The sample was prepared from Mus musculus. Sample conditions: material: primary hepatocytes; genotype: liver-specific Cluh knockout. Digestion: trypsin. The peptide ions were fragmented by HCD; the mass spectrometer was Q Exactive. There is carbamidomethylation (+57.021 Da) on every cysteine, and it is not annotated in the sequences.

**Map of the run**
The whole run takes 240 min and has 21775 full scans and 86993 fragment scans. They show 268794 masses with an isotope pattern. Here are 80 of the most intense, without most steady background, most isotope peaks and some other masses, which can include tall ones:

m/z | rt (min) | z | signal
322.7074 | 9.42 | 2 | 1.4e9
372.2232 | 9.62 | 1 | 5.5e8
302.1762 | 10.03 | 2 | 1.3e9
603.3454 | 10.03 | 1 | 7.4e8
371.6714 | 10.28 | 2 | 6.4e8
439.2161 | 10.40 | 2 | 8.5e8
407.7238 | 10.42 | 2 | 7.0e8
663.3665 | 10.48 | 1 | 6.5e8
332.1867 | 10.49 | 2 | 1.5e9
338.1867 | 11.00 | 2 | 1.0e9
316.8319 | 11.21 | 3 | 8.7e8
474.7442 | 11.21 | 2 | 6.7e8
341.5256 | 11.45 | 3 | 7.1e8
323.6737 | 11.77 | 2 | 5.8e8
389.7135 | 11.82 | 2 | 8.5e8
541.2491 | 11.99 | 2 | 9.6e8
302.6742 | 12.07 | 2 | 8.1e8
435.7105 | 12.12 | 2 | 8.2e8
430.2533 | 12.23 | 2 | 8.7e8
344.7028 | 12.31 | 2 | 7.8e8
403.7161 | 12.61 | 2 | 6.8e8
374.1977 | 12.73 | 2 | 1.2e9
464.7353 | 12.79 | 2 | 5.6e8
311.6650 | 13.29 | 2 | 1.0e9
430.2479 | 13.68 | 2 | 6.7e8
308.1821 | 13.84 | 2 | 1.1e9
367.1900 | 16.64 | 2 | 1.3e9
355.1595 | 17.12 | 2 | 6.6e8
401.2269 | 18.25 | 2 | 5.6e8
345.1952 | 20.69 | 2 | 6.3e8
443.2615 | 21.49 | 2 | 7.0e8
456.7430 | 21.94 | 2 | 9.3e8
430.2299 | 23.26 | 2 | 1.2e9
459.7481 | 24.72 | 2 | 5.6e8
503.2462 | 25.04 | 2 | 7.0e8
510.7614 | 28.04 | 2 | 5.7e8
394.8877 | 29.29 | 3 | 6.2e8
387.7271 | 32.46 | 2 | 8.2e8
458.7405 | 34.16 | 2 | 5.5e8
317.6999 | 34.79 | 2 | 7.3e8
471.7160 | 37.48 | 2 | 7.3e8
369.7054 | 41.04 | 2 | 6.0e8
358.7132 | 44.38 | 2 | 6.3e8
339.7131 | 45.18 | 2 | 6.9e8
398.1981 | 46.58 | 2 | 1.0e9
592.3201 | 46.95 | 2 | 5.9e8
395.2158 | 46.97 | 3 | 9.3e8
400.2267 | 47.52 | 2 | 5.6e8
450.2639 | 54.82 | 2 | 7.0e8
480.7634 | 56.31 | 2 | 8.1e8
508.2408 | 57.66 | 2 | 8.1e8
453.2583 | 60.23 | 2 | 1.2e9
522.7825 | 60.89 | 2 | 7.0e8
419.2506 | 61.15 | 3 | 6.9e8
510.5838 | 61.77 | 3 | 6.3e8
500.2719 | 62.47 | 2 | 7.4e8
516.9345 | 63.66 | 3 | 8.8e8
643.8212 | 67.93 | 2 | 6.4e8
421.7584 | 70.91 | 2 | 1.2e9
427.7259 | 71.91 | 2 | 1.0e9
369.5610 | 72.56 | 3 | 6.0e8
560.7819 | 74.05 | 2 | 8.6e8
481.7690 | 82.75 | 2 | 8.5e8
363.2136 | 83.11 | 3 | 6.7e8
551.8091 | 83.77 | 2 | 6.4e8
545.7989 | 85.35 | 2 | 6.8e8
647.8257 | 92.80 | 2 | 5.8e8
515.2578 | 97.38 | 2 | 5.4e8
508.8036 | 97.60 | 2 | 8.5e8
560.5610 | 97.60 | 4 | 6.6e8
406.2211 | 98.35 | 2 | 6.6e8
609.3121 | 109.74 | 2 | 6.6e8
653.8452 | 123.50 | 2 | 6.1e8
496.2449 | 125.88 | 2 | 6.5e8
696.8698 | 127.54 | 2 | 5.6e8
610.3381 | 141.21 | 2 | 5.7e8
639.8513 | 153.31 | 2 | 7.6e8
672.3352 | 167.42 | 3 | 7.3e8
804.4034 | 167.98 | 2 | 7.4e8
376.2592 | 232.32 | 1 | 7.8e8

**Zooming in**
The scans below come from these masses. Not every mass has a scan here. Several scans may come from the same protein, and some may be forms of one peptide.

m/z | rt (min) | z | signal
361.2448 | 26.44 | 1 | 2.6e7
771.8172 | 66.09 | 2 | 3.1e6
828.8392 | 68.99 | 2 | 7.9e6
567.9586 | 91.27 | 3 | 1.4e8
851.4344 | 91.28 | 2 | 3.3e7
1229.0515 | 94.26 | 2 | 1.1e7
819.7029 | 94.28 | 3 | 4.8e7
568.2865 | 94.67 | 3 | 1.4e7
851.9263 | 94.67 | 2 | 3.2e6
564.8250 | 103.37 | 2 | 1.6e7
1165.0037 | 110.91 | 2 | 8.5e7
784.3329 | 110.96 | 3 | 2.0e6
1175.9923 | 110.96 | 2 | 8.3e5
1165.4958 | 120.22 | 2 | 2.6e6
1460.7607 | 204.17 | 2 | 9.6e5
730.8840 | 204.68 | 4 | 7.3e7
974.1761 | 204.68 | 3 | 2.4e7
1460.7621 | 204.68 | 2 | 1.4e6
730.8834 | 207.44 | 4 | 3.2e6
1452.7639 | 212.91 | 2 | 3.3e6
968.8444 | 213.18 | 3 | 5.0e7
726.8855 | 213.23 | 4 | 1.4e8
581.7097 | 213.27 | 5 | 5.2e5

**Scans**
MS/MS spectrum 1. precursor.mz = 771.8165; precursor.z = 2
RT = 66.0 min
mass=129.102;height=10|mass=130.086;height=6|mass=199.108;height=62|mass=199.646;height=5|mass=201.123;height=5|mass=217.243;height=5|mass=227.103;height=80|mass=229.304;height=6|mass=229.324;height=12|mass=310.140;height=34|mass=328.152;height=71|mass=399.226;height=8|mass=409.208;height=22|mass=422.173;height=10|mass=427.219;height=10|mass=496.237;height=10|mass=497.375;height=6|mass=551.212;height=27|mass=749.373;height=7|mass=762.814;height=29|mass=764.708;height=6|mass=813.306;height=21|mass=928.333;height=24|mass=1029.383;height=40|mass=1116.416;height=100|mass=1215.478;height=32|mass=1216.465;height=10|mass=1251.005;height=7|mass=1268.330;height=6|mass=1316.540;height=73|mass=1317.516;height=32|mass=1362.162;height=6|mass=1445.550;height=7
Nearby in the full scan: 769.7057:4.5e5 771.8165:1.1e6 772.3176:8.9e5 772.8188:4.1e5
First choice: PETVSTDFDECDK
Chance of being right: 99%
Next best: none close
Peak annotations: y_9 at 1116.416, b_2 at 227.103, y_11 at 1316.540, b_3 at 328.152, a_2 at 199.108, y_8 at 1029.383, b_3-H2O at 310.140, y_10 at 1215.478, prec-H2O^2+ at 762.814, y_4 at 551.212, y_7 at 928.333, b_4-H2O at 409.208, y_6 at 813.306, y_3 at 422.173, b_5-H2O at 496.237, b_4 at 427.219, y_1-H2O at 129.102, a_4 at 399.226, y_12 at 1445.550, y_1-NH3 at 130.086, internal-TV at 201.123

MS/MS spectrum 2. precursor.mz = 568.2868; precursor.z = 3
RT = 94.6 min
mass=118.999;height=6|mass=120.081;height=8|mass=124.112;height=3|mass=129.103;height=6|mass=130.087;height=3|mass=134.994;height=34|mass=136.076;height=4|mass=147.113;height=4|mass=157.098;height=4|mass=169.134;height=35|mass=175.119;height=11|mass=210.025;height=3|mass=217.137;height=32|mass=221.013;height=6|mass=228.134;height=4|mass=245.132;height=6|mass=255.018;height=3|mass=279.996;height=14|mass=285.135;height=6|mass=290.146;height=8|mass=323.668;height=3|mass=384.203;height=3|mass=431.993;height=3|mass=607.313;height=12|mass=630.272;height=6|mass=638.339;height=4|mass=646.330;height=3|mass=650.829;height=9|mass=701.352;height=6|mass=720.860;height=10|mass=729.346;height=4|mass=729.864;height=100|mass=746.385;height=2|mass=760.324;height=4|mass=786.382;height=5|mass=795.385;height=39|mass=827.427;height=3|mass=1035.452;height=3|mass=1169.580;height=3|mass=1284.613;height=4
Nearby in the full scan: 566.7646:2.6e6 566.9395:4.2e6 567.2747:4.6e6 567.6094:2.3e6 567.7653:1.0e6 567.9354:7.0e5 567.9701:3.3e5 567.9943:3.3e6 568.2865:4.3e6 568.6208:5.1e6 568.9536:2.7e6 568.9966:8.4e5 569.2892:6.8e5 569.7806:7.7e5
First choice: IMGTSPLQ[Deamidated]IDRAEDR
Chance of being right: 95%
Next best: none close
Peak annotations: y_13^2+ at 729.864, y_14^2+ at 795.385, a_2 at 217.137, b_11^2+ at 607.313, y_1 at 175.119, y_13-H2O^2+ at 720.860, y_11^2+ at 650.829, y_2 at 290.146, y_12^2+ at 701.352, b_2 at 245.132, y_14-H2O^2+ at 786.382, y_5^2+ at 323.668, y_5 at 646.330

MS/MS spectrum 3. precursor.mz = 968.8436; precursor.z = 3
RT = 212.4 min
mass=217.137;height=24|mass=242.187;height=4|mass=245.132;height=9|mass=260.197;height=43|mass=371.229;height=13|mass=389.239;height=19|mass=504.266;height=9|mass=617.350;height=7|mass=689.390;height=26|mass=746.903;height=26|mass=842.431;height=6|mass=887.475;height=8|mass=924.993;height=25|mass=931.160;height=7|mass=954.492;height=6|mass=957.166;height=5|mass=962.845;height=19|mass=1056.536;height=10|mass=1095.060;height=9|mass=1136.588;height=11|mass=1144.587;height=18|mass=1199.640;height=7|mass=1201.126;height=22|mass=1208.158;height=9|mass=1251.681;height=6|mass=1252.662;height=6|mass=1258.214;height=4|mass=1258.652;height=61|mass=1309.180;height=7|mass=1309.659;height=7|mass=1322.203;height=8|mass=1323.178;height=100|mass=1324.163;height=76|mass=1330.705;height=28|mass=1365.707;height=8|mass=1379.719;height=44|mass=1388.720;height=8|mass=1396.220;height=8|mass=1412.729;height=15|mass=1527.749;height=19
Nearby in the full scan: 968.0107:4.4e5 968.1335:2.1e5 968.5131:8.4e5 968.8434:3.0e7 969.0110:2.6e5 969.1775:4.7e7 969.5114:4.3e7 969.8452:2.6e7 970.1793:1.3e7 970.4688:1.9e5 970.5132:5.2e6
Against scan 2, the neutral mass is about 1201.67 Da heavier. Shared peaks include scan 2's b_2. Shifted by that mass, divided by the ion's charge: scan 2's y_11^2+ to 1251.681 (y_22^2+ here), y_13^2+ to 1330.705 (y_24^2+ here), y_14^2+ to 1396.220 (y_25^2+ here).
First choice: IMGTSPLQIDRAEDRSIFSAVLDELK
Chance of being right: 99%
Next best: none close
Peak annotations: b_24^2+ at 1323.178, b_23^2+ at 1258.652, b_25^2+ at 1379.719, y_2 at 260.197, y_24^2+ at 1330.705, y_12^2+ at 689.390, y_13^2+ at 746.903, y_16^2+ at 924.993, a_2 at 217.137, b_22^2+ at 1201.126, y_3 at 389.239, b_14 at 1527.749, prec-H2O^3+ at 962.845, b_21^2+ at 1144.587, b_13 at 1412.729, y_3-H2O at 371.229, b_10 at 1056.536, b_2 at 245.132, b_20^2+ at 1095.060, y_21^2+ at 1208.158, y_4 at 504.266, y_25^2+ at 1396.220, y_24-NH3^2+ at 1322.203, y_5 at 617.350, y_21-NH3^2+ at 1199.640, y_22^2+ at 1251.681, b_15^2+ at 842.431, y_2-H2O at 242.187

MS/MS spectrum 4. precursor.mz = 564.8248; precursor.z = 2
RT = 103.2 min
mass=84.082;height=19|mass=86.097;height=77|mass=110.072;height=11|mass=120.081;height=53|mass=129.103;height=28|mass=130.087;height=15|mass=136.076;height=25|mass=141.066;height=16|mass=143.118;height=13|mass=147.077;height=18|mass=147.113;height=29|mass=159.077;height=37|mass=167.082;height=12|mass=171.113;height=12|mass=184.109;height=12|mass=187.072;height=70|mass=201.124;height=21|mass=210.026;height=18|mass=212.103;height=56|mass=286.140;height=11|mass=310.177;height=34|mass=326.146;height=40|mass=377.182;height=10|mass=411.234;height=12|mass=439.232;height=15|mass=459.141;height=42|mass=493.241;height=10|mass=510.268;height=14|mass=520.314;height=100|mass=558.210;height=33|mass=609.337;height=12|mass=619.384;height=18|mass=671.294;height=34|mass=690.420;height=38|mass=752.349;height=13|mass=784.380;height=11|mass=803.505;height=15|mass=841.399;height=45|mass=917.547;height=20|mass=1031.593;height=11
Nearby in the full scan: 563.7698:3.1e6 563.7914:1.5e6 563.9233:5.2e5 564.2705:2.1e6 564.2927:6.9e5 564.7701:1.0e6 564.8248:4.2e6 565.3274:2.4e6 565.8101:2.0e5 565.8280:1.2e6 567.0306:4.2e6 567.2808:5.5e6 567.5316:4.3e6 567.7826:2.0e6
First choice: PNNLAVPLYK
Chance of being right: 99%
Next best: none close
Peak annotations: y_4 at 520.314, imm L/I at 86.097, b_2 at 212.103, b_3 at 326.146, y_6 at 690.420, y_2 at 310.177, y_1 at 147.113, y_1-H2O at 129.103, imm Y at 136.076, y_8 at 917.547, imm K-NH3 at 84.082, y_5 at 619.384, y_1-NH3 at 130.087, b_4 at 439.232, y_7 at 803.505, b_5 at 510.268, internal-AV-CO at 143.118, a_2 at 184.109, a_4 at 411.234, internal-AV at 171.113, b_6 at 609.337, y_9 at 1031.593, b_5-NH3 at 493.241

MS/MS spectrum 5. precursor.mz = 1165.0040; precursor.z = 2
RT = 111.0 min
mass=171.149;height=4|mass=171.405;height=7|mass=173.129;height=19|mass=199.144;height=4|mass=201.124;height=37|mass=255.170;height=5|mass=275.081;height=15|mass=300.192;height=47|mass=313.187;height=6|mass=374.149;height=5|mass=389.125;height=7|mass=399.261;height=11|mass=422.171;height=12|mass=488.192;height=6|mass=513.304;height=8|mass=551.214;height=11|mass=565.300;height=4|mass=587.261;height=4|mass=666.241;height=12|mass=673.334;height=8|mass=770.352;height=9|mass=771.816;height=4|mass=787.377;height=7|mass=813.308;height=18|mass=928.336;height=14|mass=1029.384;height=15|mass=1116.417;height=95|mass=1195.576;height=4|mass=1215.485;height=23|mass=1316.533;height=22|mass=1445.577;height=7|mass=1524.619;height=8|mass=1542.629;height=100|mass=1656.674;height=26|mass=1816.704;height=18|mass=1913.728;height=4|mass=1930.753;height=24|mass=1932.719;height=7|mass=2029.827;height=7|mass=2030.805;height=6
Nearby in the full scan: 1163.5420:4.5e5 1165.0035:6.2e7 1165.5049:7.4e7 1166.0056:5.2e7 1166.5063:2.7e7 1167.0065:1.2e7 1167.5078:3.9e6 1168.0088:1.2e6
Compared with scan 1, the neutral mass is about 786.37 Da heavier. The peaks in common include that scan's y_4, y_6, y_7, y_8, y_9, y_10, y_11 and y_12.
First choice: TVVVNCNPETVSTDFDECDK
Chance of being right: 99%
Next best: none close
Peak annotations: y_13 at 1542.629, y_9 at 1116.417, b_3 at 300.192, b_2 at 201.124, y_14 at 1656.674, y_16 at 1930.753, y_10 at 1215.485, y_11 at 1316.533, a_2 at 173.129, y_15 at 1816.704, y_6 at 813.308, y_8 at 1029.384, internal-NC at 275.081, y_7 at 928.336, y_5 at 666.241, y_3 at 422.171, b_4 at 399.261, y_4 at 551.214, b_7-NH3 at 770.352, b_5 at 513.304, b_6 at 673.334, y_13-H2O at 1524.619, b_7 at 787.377, internal-NCN at 389.125, y_17 at 2029.827, y_12 at 1445.577, internal-VVN at 313.187, internal-VNCN at 488.192, internal-VNC at 374.149, y_16-NH3 at 1913.728, b_11-H2O at 1195.576, internal-VV-CO at 171.149, internal-VV at 199.144, y_13^2+ at 771.816

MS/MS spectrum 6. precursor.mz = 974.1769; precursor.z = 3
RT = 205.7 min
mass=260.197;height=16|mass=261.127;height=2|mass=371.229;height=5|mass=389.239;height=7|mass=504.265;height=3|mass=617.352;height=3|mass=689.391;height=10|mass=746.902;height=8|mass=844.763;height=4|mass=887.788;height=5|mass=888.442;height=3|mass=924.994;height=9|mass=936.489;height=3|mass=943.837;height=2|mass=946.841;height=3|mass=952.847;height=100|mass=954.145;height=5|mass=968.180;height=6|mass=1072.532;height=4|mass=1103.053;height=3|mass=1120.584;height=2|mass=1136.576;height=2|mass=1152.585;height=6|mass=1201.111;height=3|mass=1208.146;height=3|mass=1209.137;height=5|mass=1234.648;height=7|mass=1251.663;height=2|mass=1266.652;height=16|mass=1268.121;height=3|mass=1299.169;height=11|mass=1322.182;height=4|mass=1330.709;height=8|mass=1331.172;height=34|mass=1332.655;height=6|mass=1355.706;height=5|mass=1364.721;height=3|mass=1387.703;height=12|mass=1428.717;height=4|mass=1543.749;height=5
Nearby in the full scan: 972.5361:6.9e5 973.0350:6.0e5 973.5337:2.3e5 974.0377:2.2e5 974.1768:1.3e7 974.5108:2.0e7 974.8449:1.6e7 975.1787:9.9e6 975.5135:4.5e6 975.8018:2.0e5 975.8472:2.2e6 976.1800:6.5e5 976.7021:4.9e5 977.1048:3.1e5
Compared with scan 3, this peptide measures about 16.00 Da heavier. The peaks in common include scan 3's y_4, y_5, y_12^2+, y_13^2+, y_16^2+, y_21^2+, y_22^2+ and y_24^2+. Shifted by that mass, divided by the ion's charge: that scan's b_2 to 261.127, b_10 to 1072.532, b_13 to 1428.717, b_14 to 1543.749, b_20^2+ to 1103.053.
First choice: IM[Oxidation]GTSPLQIDRAEDRSIFSAVLDELK
Chance of being right: 90%
Next best: none close
Peak annotations: prec-CH4SO^3+ at 952.847, b_24^2+ at 1331.172, b_23^2+ at 1266.652, y_2 at 260.197, b_25^2+ at 1387.703, y_12^2+ at 689.391, y_16^2+ at 924.994, y_24^2+ at 1330.709, y_13^2+ at 746.902, y_3 at 389.239, prec-H2O^3+ at 968.180, b_21^2+ at 1152.585, b_22^2+ at 1209.137, b_14 at 1543.749, y_3-H2O at 371.229, b_13 at 1428.717, b_10 at 1072.532, y_21^2+ at 1208.146, y_4 at 504.265, b_13-CH4SO at 1364.721, y_5 at 617.352, b_20^2+ at 1103.053, b_2 at 261.127, y_22^2+ at 1251.663

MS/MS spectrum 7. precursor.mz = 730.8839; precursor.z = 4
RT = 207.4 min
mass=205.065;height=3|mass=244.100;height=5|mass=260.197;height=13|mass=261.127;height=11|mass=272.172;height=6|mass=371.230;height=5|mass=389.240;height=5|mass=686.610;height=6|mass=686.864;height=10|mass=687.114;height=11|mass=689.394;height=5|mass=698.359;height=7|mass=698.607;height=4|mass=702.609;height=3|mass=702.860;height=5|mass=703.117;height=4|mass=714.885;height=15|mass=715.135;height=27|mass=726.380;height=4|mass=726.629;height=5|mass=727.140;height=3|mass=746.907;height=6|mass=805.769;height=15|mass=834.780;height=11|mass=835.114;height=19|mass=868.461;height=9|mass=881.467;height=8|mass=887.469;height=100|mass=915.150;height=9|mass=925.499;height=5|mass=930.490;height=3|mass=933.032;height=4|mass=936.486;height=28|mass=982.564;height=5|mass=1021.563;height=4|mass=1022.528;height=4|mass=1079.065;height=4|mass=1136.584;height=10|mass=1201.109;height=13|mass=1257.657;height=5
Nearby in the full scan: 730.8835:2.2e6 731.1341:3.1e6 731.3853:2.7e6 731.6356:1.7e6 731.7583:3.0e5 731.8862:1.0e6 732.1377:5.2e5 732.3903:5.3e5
Same neutral mass as scan 6, in a different charge state, but 2 min later. The peaks in common include that scan's b_2, y_2, y_3, y_12^2+ and y_13^2+.
First choice: IM[Oxidation]GTSPLQIDRAEDRSIFSAVLDELK
Chance of being right: 90%
Next best: none close
Peak annotations: y_24^3+ at 887.469, y_25^3+ at 936.486, prec-CH4SO^4+ isotope at 715.135, y_22^3+ isotope at 835.114, y_21^3+ at 805.769, prec-CH4SO^4+ at 714.885, y_2 at 260.197, b_2 at 261.127, y_22^3+ at 834.780, y_23^3+ at 868.461, b_7-H2O at 698.359, y_13^2+ at 746.907, y_12^2+ at 689.394, prec-NH3^4+ at 726.629, y_25^4+ isotope at 702.860, y_3 at 389.240, y_3-H2O at 371.230, y_25^4+ 2nd isotope at 703.117, prec-H2O^4+ at 726.380, y_9 at 1021.563, internal-M[Oxidation]G at 205.065, y_25^4+ at 702.609

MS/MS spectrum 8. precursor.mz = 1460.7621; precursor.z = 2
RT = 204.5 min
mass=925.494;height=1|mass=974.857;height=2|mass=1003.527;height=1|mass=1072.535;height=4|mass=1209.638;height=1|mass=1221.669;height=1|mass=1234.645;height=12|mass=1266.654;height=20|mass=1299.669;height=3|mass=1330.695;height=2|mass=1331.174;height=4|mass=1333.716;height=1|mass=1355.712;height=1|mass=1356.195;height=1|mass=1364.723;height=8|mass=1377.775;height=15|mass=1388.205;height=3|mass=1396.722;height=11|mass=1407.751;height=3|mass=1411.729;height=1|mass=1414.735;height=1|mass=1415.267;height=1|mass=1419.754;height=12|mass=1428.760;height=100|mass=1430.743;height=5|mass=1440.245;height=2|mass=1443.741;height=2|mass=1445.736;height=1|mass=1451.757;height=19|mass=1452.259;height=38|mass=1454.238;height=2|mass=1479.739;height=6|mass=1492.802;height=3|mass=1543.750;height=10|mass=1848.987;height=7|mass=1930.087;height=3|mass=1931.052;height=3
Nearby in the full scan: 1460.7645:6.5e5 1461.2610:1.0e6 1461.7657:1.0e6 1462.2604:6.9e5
The same neutral mass as scan 6, in a different charge state. Recurring here: that scan's b_10, b_14, b_23^2+, b_24^2+ and y_24^2+.
First choice: IM[Oxidation]GTSPLQIDRAEDRSIFSAVLDELK
Chance of being right: 90%
Next best: none close
Peak annotations: prec-CH4SO^2+ at 1428.760, prec-NH3^2+ at 1452.259, b_23^2+ at 1266.654, prec-H2O^2+ at 1451.757, y_12 at 1377.775, b_14 at 1543.750, b_13-CH4SO at 1364.723, y_16 at 1848.987, b_14-CH4SO at 1479.739, b_10 at 1072.535, b_24^2+ at 1331.174, y_13 at 1492.802, b_12 at 1299.669, y_24^2+ at 1330.695, y_9-H2O at 1003.527, y_11 at 1221.669

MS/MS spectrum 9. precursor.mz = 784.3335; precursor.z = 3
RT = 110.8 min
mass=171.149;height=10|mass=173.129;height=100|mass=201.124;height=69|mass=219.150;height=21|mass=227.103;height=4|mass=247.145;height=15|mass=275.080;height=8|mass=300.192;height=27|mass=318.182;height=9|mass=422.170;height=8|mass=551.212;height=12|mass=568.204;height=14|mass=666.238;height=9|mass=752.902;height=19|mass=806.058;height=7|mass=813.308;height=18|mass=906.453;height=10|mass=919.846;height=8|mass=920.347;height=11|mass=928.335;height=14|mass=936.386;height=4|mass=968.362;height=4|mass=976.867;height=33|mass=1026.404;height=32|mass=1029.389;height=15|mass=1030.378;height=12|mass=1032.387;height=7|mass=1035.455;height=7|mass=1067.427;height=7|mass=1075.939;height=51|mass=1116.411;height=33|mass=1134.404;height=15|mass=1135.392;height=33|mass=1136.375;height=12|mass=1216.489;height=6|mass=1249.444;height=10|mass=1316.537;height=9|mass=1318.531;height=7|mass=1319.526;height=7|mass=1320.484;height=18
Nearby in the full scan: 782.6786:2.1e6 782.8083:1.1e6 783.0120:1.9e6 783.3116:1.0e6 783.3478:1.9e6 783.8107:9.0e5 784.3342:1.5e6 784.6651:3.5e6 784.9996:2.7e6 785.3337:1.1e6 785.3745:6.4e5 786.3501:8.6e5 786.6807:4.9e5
Compared with scan 5, the neutral mass is about 21.99 Da heavier. Recurring here: scan 5's y_3, y_4, y_5, y_6, y_7, y_8, y_9 and y_11.
First choice: TVVVNCNPETVSTDFDECDK with a sodium ion in place of a proton (+21.982 Da) (unlocalised)
Chance of being right: 90%
Next best: none close
Peak annotations: a_2 at 173.129, b_2 at 201.124, y_18^2+ at 1075.939, y_9 at 1116.411, y_16^2+ at 976.867, y_17^2+ at 1026.404, b_3 at 300.192, y_6 at 813.308, y_8 at 1029.389, y_7 at 928.335, y_4 at 551.212, y_15^2+ isotope at 920.347, y_11 at 1316.537, y_5 at 666.238, internal-NC at 275.080, y_3 at 422.170, y_15^2+ at 919.846, b_9 at 1035.455, y_18-NH3^2+ at 1067.427, y_16-NH3^2+ at 968.362

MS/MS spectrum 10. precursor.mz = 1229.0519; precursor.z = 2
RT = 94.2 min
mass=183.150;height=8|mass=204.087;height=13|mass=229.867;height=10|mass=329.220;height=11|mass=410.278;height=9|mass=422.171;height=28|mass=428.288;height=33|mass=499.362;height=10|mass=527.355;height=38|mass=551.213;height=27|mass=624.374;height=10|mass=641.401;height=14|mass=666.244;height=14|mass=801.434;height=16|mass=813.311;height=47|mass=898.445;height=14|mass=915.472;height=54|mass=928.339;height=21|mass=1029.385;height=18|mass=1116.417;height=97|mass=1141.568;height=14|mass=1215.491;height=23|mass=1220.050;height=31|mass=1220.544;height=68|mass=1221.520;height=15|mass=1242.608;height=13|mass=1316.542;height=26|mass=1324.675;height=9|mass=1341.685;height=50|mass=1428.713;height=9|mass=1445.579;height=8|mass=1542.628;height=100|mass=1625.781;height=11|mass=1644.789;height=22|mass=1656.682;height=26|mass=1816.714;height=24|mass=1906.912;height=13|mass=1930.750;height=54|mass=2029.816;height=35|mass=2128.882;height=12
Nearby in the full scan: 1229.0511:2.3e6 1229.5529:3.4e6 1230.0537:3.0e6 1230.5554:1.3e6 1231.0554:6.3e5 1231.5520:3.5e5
Relative to scan 5, this peptide measures about 128.10 Da heavier. The peaks in common include scan 5's y_10, y_11, y_12, y_13, y_14, y_15, y_16 and y_17. Moved by the same mass: scan 5's b_2 to 329.220 (b_3 here), b_3 to 428.288 (b_4 here), b_4 to 527.355 (b_5 here), b_5 to 641.401 (b_6 here), b_6 to 801.434 (b_7 here).
First choice: KTVVVNCNPETVSTDFDECDK
Chance of being right: 99%
Next best: none close
Peak annotations: y_13 at 1542.628, y_9 at 1116.417, prec-NH3^2+ at 1220.544, y_16 at 1930.750, b_8 at 915.472, b_12 at 1341.685, y_6 at 813.311, b_5 at 527.355, y_17 at 2029.816, b_4 at 428.288, prec-H2O^2+ at 1220.050, y_3 at 422.171, y_4 at 551.213, y_14 at 1656.682, y_11 at 1316.542, y_15 at 1816.714, y_10 at 1215.491, b_15 at 1644.789, y_7 at 928.339, y_8 at 1029.385, b_7 at 801.434, b_10 at 1141.568, b_6 at 641.401, y_5 at 666.244, b_8-NH3 at 898.445, b_17 at 1906.912, b_11 at 1242.608, y_18 at 2128.882, b_3 at 329.220, a_5 at 499.362, b_6-NH3 at 624.374, b_13 at 1428.713, b_4-H2O at 410.278, b_12-NH3 at 1324.675, y_12 at 1445.579

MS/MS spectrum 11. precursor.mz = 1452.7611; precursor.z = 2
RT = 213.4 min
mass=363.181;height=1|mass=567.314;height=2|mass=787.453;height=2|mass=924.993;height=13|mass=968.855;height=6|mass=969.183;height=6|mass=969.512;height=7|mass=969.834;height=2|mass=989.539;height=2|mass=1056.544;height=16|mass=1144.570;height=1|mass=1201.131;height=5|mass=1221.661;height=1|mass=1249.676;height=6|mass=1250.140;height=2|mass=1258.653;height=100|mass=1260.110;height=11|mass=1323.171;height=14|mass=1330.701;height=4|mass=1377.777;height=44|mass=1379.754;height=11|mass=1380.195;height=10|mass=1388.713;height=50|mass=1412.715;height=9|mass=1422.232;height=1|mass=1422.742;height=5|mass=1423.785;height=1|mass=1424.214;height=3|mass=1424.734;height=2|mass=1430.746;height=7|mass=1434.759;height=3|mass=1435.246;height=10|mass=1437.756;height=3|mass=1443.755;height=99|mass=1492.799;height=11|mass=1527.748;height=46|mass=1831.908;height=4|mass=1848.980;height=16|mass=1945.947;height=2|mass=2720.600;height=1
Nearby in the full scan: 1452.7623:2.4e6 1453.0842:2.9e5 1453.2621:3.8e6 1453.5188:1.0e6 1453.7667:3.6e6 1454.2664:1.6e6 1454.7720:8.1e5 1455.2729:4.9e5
The same neutral mass as scan 3, at another charge. Recurring here: that scan's b_13, b_14, b_21^2+, b_22^2+, b_23^2+, b_24^2+, y_16^2+ and y_24^2+.
First choice: IMGTSPLQIDRAEDRSIFSAVLDELK
Chance of being right: 90%
Next best: none close
Peak annotations: b_23^2+ at 1258.653, prec-H2O^2+ at 1443.755, b_14 at 1527.748, y_12 at 1377.777, b_10 at 1056.544, y_16 at 1848.980, b_24^2+ at 1323.171, y_16^2+ at 924.993, y_13 at 1492.799, b_13 at 1412.715, b_22^2+ at 1201.131, y_24^2+ at 1330.701, internal-PLQID at 567.314, b_23-NH3^2+ at 1250.140, y_7 at 787.453, y_11 at 1221.661, b_21^2+ at 1144.570

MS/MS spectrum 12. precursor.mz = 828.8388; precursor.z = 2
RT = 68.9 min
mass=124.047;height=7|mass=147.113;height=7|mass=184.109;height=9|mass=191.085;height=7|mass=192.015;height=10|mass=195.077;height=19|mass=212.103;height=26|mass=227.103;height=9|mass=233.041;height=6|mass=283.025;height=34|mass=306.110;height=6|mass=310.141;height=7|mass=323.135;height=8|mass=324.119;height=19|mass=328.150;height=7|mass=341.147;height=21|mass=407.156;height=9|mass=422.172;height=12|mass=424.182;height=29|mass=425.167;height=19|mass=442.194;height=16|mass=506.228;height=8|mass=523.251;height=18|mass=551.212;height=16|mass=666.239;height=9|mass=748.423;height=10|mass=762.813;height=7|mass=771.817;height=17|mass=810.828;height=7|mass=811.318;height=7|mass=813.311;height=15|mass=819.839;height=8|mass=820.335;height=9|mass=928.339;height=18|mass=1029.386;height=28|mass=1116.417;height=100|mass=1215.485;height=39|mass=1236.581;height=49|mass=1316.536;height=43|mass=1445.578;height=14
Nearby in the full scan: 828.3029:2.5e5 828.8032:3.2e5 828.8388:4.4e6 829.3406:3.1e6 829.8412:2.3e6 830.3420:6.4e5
Relative to scan 1, the neutral mass is about 114.04 Da heavier. The peaks in common include that scan's y_4, y_6, y_7, y_8, y_9, y_10, y_11 and y_12. Moved by the same mass: scan 1's b_2 to 341.147 (b_3 here), b_3 to 442.194 (b_4 here).
First choice: NPETVSTDFDECDK
Chance of being right: 99%
Next best: none close
Peak annotations: y_9 at 1116.417, y_11 at 1316.536, y_10 at 1215.485, b_4-H2O at 424.182, y_8 at 1029.386, b_2 at 212.103, b_3 at 341.147, b_4-NH3 at 425.167, b_2-NH3 at 195.077, b_3-NH3 at 324.119, y_7 at 928.339, b_5-H2O at 523.251, y_13^2+ at 771.817, b_4 at 442.194, y_4 at 551.212, y_6 at 813.311, y_12 at 1445.578, y_3 at 422.172, internal-PE at 227.103, y_5 at 666.239, a_2 at 184.109, prec-H2O^2+ isotope at 820.335, b_3-H2O at 323.135, prec-H2O^2+ at 819.839, internal-PET-H2O at 310.141, y_1 at 147.113, internal-PET at 328.150, y_13-H2O^2+ at 762.813

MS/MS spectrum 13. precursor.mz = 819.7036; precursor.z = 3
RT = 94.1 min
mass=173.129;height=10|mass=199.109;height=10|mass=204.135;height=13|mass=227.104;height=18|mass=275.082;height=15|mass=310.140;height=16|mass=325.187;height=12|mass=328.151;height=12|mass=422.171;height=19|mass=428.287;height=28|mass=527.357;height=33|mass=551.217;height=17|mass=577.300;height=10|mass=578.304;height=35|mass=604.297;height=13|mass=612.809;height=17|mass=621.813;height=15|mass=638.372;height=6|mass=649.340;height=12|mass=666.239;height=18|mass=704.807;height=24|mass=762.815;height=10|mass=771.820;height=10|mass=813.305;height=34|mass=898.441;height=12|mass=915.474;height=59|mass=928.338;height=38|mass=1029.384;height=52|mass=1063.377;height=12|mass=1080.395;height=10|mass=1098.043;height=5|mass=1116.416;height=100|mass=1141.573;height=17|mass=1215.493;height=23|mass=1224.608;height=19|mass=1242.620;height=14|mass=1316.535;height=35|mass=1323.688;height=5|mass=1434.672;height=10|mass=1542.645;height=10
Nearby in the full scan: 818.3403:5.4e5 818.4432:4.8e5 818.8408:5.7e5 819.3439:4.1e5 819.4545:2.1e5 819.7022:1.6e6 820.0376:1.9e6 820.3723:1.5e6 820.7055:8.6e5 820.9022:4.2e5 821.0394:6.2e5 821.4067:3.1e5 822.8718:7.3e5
Same neutral mass as scan 10, at another charge and at about the same time. Recurring here: that scan's y_5, y_6, y_7, y_8, y_9, y_10, y_11 and y_13.
First choice: KTVVVNCNPETVSTDFDECDK
Chance of being right: 99%
Next best: none close
Peak annotations: y_9 at 1116.416, b_8 at 915.474, y_8 at 1029.384, y_7 at 928.338, y_11 at 1316.535, y_6 at 813.305, b_5 at 527.357, b_4 at 428.287, y_10 at 1215.493, b_11-H2O at 1224.608, y_3 at 422.171, internal-PE at 227.104, y_5 at 666.239, y_4 at 551.217, b_11-H2O^2+ at 612.809, b_10 at 1141.573, internal-PET-H2O at 310.140, b_11^2+ at 621.813, internal-NC at 275.082, b_11 at 1242.620, b_8-NH3 at 898.441, internal-PET at 328.151, y_13-H2O^2+ at 762.815, y_13^2+ at 771.820, internal-PE-CO at 199.109, y_13 at 1542.645, b_12-H2O at 1323.688

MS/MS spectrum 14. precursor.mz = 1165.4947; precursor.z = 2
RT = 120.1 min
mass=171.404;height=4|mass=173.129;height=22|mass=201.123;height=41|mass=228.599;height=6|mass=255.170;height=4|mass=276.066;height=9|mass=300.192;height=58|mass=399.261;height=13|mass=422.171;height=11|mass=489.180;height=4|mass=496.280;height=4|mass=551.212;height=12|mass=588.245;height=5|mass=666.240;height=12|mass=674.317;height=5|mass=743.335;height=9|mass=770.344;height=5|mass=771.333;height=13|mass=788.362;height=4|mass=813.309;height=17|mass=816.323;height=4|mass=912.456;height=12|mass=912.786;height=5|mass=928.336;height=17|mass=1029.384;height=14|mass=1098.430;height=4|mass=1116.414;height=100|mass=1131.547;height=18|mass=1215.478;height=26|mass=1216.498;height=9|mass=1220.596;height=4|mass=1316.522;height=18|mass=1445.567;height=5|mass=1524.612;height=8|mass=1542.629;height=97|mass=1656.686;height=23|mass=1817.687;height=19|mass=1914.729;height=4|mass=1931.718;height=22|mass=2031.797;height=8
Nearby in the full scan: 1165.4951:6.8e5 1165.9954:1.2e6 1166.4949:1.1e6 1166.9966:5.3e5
Against scan 5, this peptide measures about 0.98 Da heavier. Shared peaks include that scan's y_6, y_7, y_8, y_9, y_10, y_11, y_12 and y_13. Moved by the same mass: that scan's b_6 to 674.317, b_7 to 788.362, y_16 to 1931.718.
First choice: TVVVN[Deamidated]CNPETVSTDFDECDK
Chance of being right: 85%
Next best: TVVVNCN[Deamidated]PETVSTDFDECDK (15%)
These differ only in where the modification sits.
Peak annotations under the best match: y_9 at 1116.414, y_13 at 1542.629, b_3 at 300.192, b_2 at 201.123, y_10 at 1215.478, a_2 at 173.129, y_16 at 1931.718, y_11 at 1316.522, y_6 at 813.309, y_7 at 928.336, y_8 at 1029.384, b_4 at 399.261, b_7-NH3 at 771.333, y_5 at 666.240, y_4 at 551.212, y_3 at 422.171, internal-N[Deamidated]C at 276.066, y_13-H2O at 1524.612, y_12 at 1445.567, b_6 at 674.317, b_7-H2O at 770.344, b_7 at 788.362, b_5-H2O at 496.280, internal-VN[Deamidated]CN at 489.180

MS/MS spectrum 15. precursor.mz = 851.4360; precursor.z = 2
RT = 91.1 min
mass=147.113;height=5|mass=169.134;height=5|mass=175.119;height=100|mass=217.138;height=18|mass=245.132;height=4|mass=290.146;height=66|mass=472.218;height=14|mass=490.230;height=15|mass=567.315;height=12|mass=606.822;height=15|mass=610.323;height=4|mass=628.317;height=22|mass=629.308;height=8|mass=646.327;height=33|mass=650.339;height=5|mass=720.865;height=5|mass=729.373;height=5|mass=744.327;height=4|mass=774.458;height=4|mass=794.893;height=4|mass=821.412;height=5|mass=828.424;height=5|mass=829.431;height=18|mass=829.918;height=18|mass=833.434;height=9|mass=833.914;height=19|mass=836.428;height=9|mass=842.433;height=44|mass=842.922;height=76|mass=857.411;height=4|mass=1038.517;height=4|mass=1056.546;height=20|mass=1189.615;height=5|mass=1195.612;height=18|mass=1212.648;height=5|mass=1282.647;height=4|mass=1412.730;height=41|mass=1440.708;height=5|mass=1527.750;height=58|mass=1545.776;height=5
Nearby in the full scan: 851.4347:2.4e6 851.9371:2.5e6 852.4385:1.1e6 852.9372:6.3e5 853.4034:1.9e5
Against scan 2, this peptide measures about 0.98 Da lighter. Shared peaks include scan 2's b_2, y_1, y_2 and y_5. Shifted by that mass, divided by the ion's charge: that scan's b_11^2+ to 606.822, y_11^2+ to 650.339, y_13^2+ to 729.373, y_14^2+ to 794.893.
First choice: IMGTSPLQIDRAEDR
Chance of being right: 99%
Next best: none close
Peak annotations: y_1 at 175.119, prec-NH3^2+ at 842.922, y_2 at 290.146, b_14 at 1527.750, prec-H2O^2+ at 842.433, b_13 at 1412.730, y_5 at 646.327, y_5-H2O at 628.317, b_10 at 1056.546, b_11-NH3 at 1195.612, a_2 at 217.138, b_11^2+ at 606.822, b_5 at 490.230, b_5-H2O at 472.218, internal-PLQID at 567.315, y_5-NH3 at 629.308, b_8 at 828.424, y_13-NH3^2+ at 720.865, b_11 at 1212.648, y_11^2+ at 650.339, y_13^2+ at 729.373, y_13-NH3 at 1440.708, b_2 at 245.132, y_14^2+ at 794.893, y_7-NH3 at 857.411, y_6-NH3 at 744.327, y_11-NH3 at 1282.647

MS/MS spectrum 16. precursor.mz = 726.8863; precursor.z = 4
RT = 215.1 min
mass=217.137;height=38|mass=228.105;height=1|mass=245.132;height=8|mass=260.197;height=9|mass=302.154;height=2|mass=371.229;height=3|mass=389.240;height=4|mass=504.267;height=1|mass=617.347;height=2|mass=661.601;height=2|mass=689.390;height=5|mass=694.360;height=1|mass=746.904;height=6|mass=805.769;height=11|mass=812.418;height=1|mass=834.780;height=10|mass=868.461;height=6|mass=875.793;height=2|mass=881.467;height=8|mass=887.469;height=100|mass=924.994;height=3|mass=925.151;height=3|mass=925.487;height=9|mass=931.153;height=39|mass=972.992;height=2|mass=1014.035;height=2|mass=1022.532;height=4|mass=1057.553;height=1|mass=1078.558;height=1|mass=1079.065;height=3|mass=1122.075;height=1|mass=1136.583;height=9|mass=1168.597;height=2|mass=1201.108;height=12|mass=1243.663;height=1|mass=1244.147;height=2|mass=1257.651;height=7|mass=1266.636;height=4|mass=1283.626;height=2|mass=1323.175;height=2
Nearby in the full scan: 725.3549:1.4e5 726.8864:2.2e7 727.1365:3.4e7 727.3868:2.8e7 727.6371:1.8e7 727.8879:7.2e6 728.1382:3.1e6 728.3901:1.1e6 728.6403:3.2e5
The same neutral mass as scan 3, at another charge, but 3 min later. The peaks in common include scan 3's b_24^2+, y_2, y_3, y_4, y_5, y_12^2+, y_13^2+ and y_16^2+.
First choice: IMGTSPLQIDRAEDRSIFSAVLDELK
Chance of being right: 90%
Next best: none close
Peak annotations: y_24^3+ at 887.469, y_25^3+ at 931.153, a_2 at 217.137, y_21^3+ at 805.769, y_22^3+ at 834.780, y_2 at 260.197, b_2 at 245.132, y_23^3+ at 868.461, y_13^2+ at 746.904, y_12^2+ at 689.390, y_3 at 389.240, y_16^2+ at 924.994, y_3-H2O at 371.229, b_24^2+ at 1323.175, b_3 at 302.154, y_5 at 617.347, y_4 at 504.267

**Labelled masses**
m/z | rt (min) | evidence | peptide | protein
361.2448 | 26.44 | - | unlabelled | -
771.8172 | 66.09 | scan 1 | PETVSTDFDECDK | Cps1
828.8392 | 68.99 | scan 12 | NPETVSTDFDECDK | Cps1
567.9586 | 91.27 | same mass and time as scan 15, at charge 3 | IMGTSPLQIDRAEDR | Cps1
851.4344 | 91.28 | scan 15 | IMGTSPLQIDRAEDR | Cps1
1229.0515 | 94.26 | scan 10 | KTVVVNCNPETVSTDFDECDK | Cps1
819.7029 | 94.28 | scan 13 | KTVVVNCNPETVSTDFDECDK | Cps1
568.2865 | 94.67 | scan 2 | IMGTSPLQ[Deamidated]IDRAEDR | Cps1
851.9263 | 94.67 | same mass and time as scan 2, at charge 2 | IMGTSPLQ[Deamidated]IDRAEDR | Cps1
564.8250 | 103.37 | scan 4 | PNNLAVPLYK | Cps1
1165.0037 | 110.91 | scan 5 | TVVVNCNPETVSTDFDECDK | Cps1
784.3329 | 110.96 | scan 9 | TVVVNCNPETVSTDFDECDK, carrying a sodium ion in place of a proton (+21.982 Da) at an undetermined site | Cps1
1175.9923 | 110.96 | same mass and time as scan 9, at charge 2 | TVVVNCNPETVSTDFDECDK and a sodium ion in place of a proton (+21.982 Da), position not fixed by the fragments | Cps1
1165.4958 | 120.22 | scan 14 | TVVVN[Deamidated]CNPETVSTDFDECDK (site uncertain) | Cps1
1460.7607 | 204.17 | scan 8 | IM[Oxidation]GTSPLQIDRAEDRSIFSAVLDELK | Cps1
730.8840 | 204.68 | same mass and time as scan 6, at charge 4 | IM[Oxidation]GTSPLQIDRAEDRSIFSAVLDELK | Cps1
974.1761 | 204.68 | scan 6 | IM[Oxidation]GTSPLQIDRAEDRSIFSAVLDELK | Cps1
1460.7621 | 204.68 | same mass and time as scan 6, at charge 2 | IM[Oxidation]GTSPLQIDRAEDRSIFSAVLDELK | Cps1
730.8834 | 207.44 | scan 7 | IM[Oxidation]GTSPLQIDRAEDRSIFSAVLDELK | Cps1
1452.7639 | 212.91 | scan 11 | IMGTSPLQIDRAEDRSIFSAVLDELK | Cps1
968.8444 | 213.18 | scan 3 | IMGTSPLQIDRAEDRSIFSAVLDELK | Cps1
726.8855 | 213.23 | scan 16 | IMGTSPLQIDRAEDRSIFSAVLDELK | Cps1
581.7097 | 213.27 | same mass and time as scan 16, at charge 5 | IMGTSPLQIDRAEDRSIFSAVLDELK | Cps1

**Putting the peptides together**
- Scans 1, 2, 3, 4, 5, 6, 7, 8, 9, 10, 11, 12, 13, 14, 15 and 16: 7 peptides of Carbamoyl-phosphate synthase [ammonia], mitochondrial (Cps1, Q8C196). These scans cover residues 1009-1029, 1061-1070 and 1075-1100 of its 1500 residues.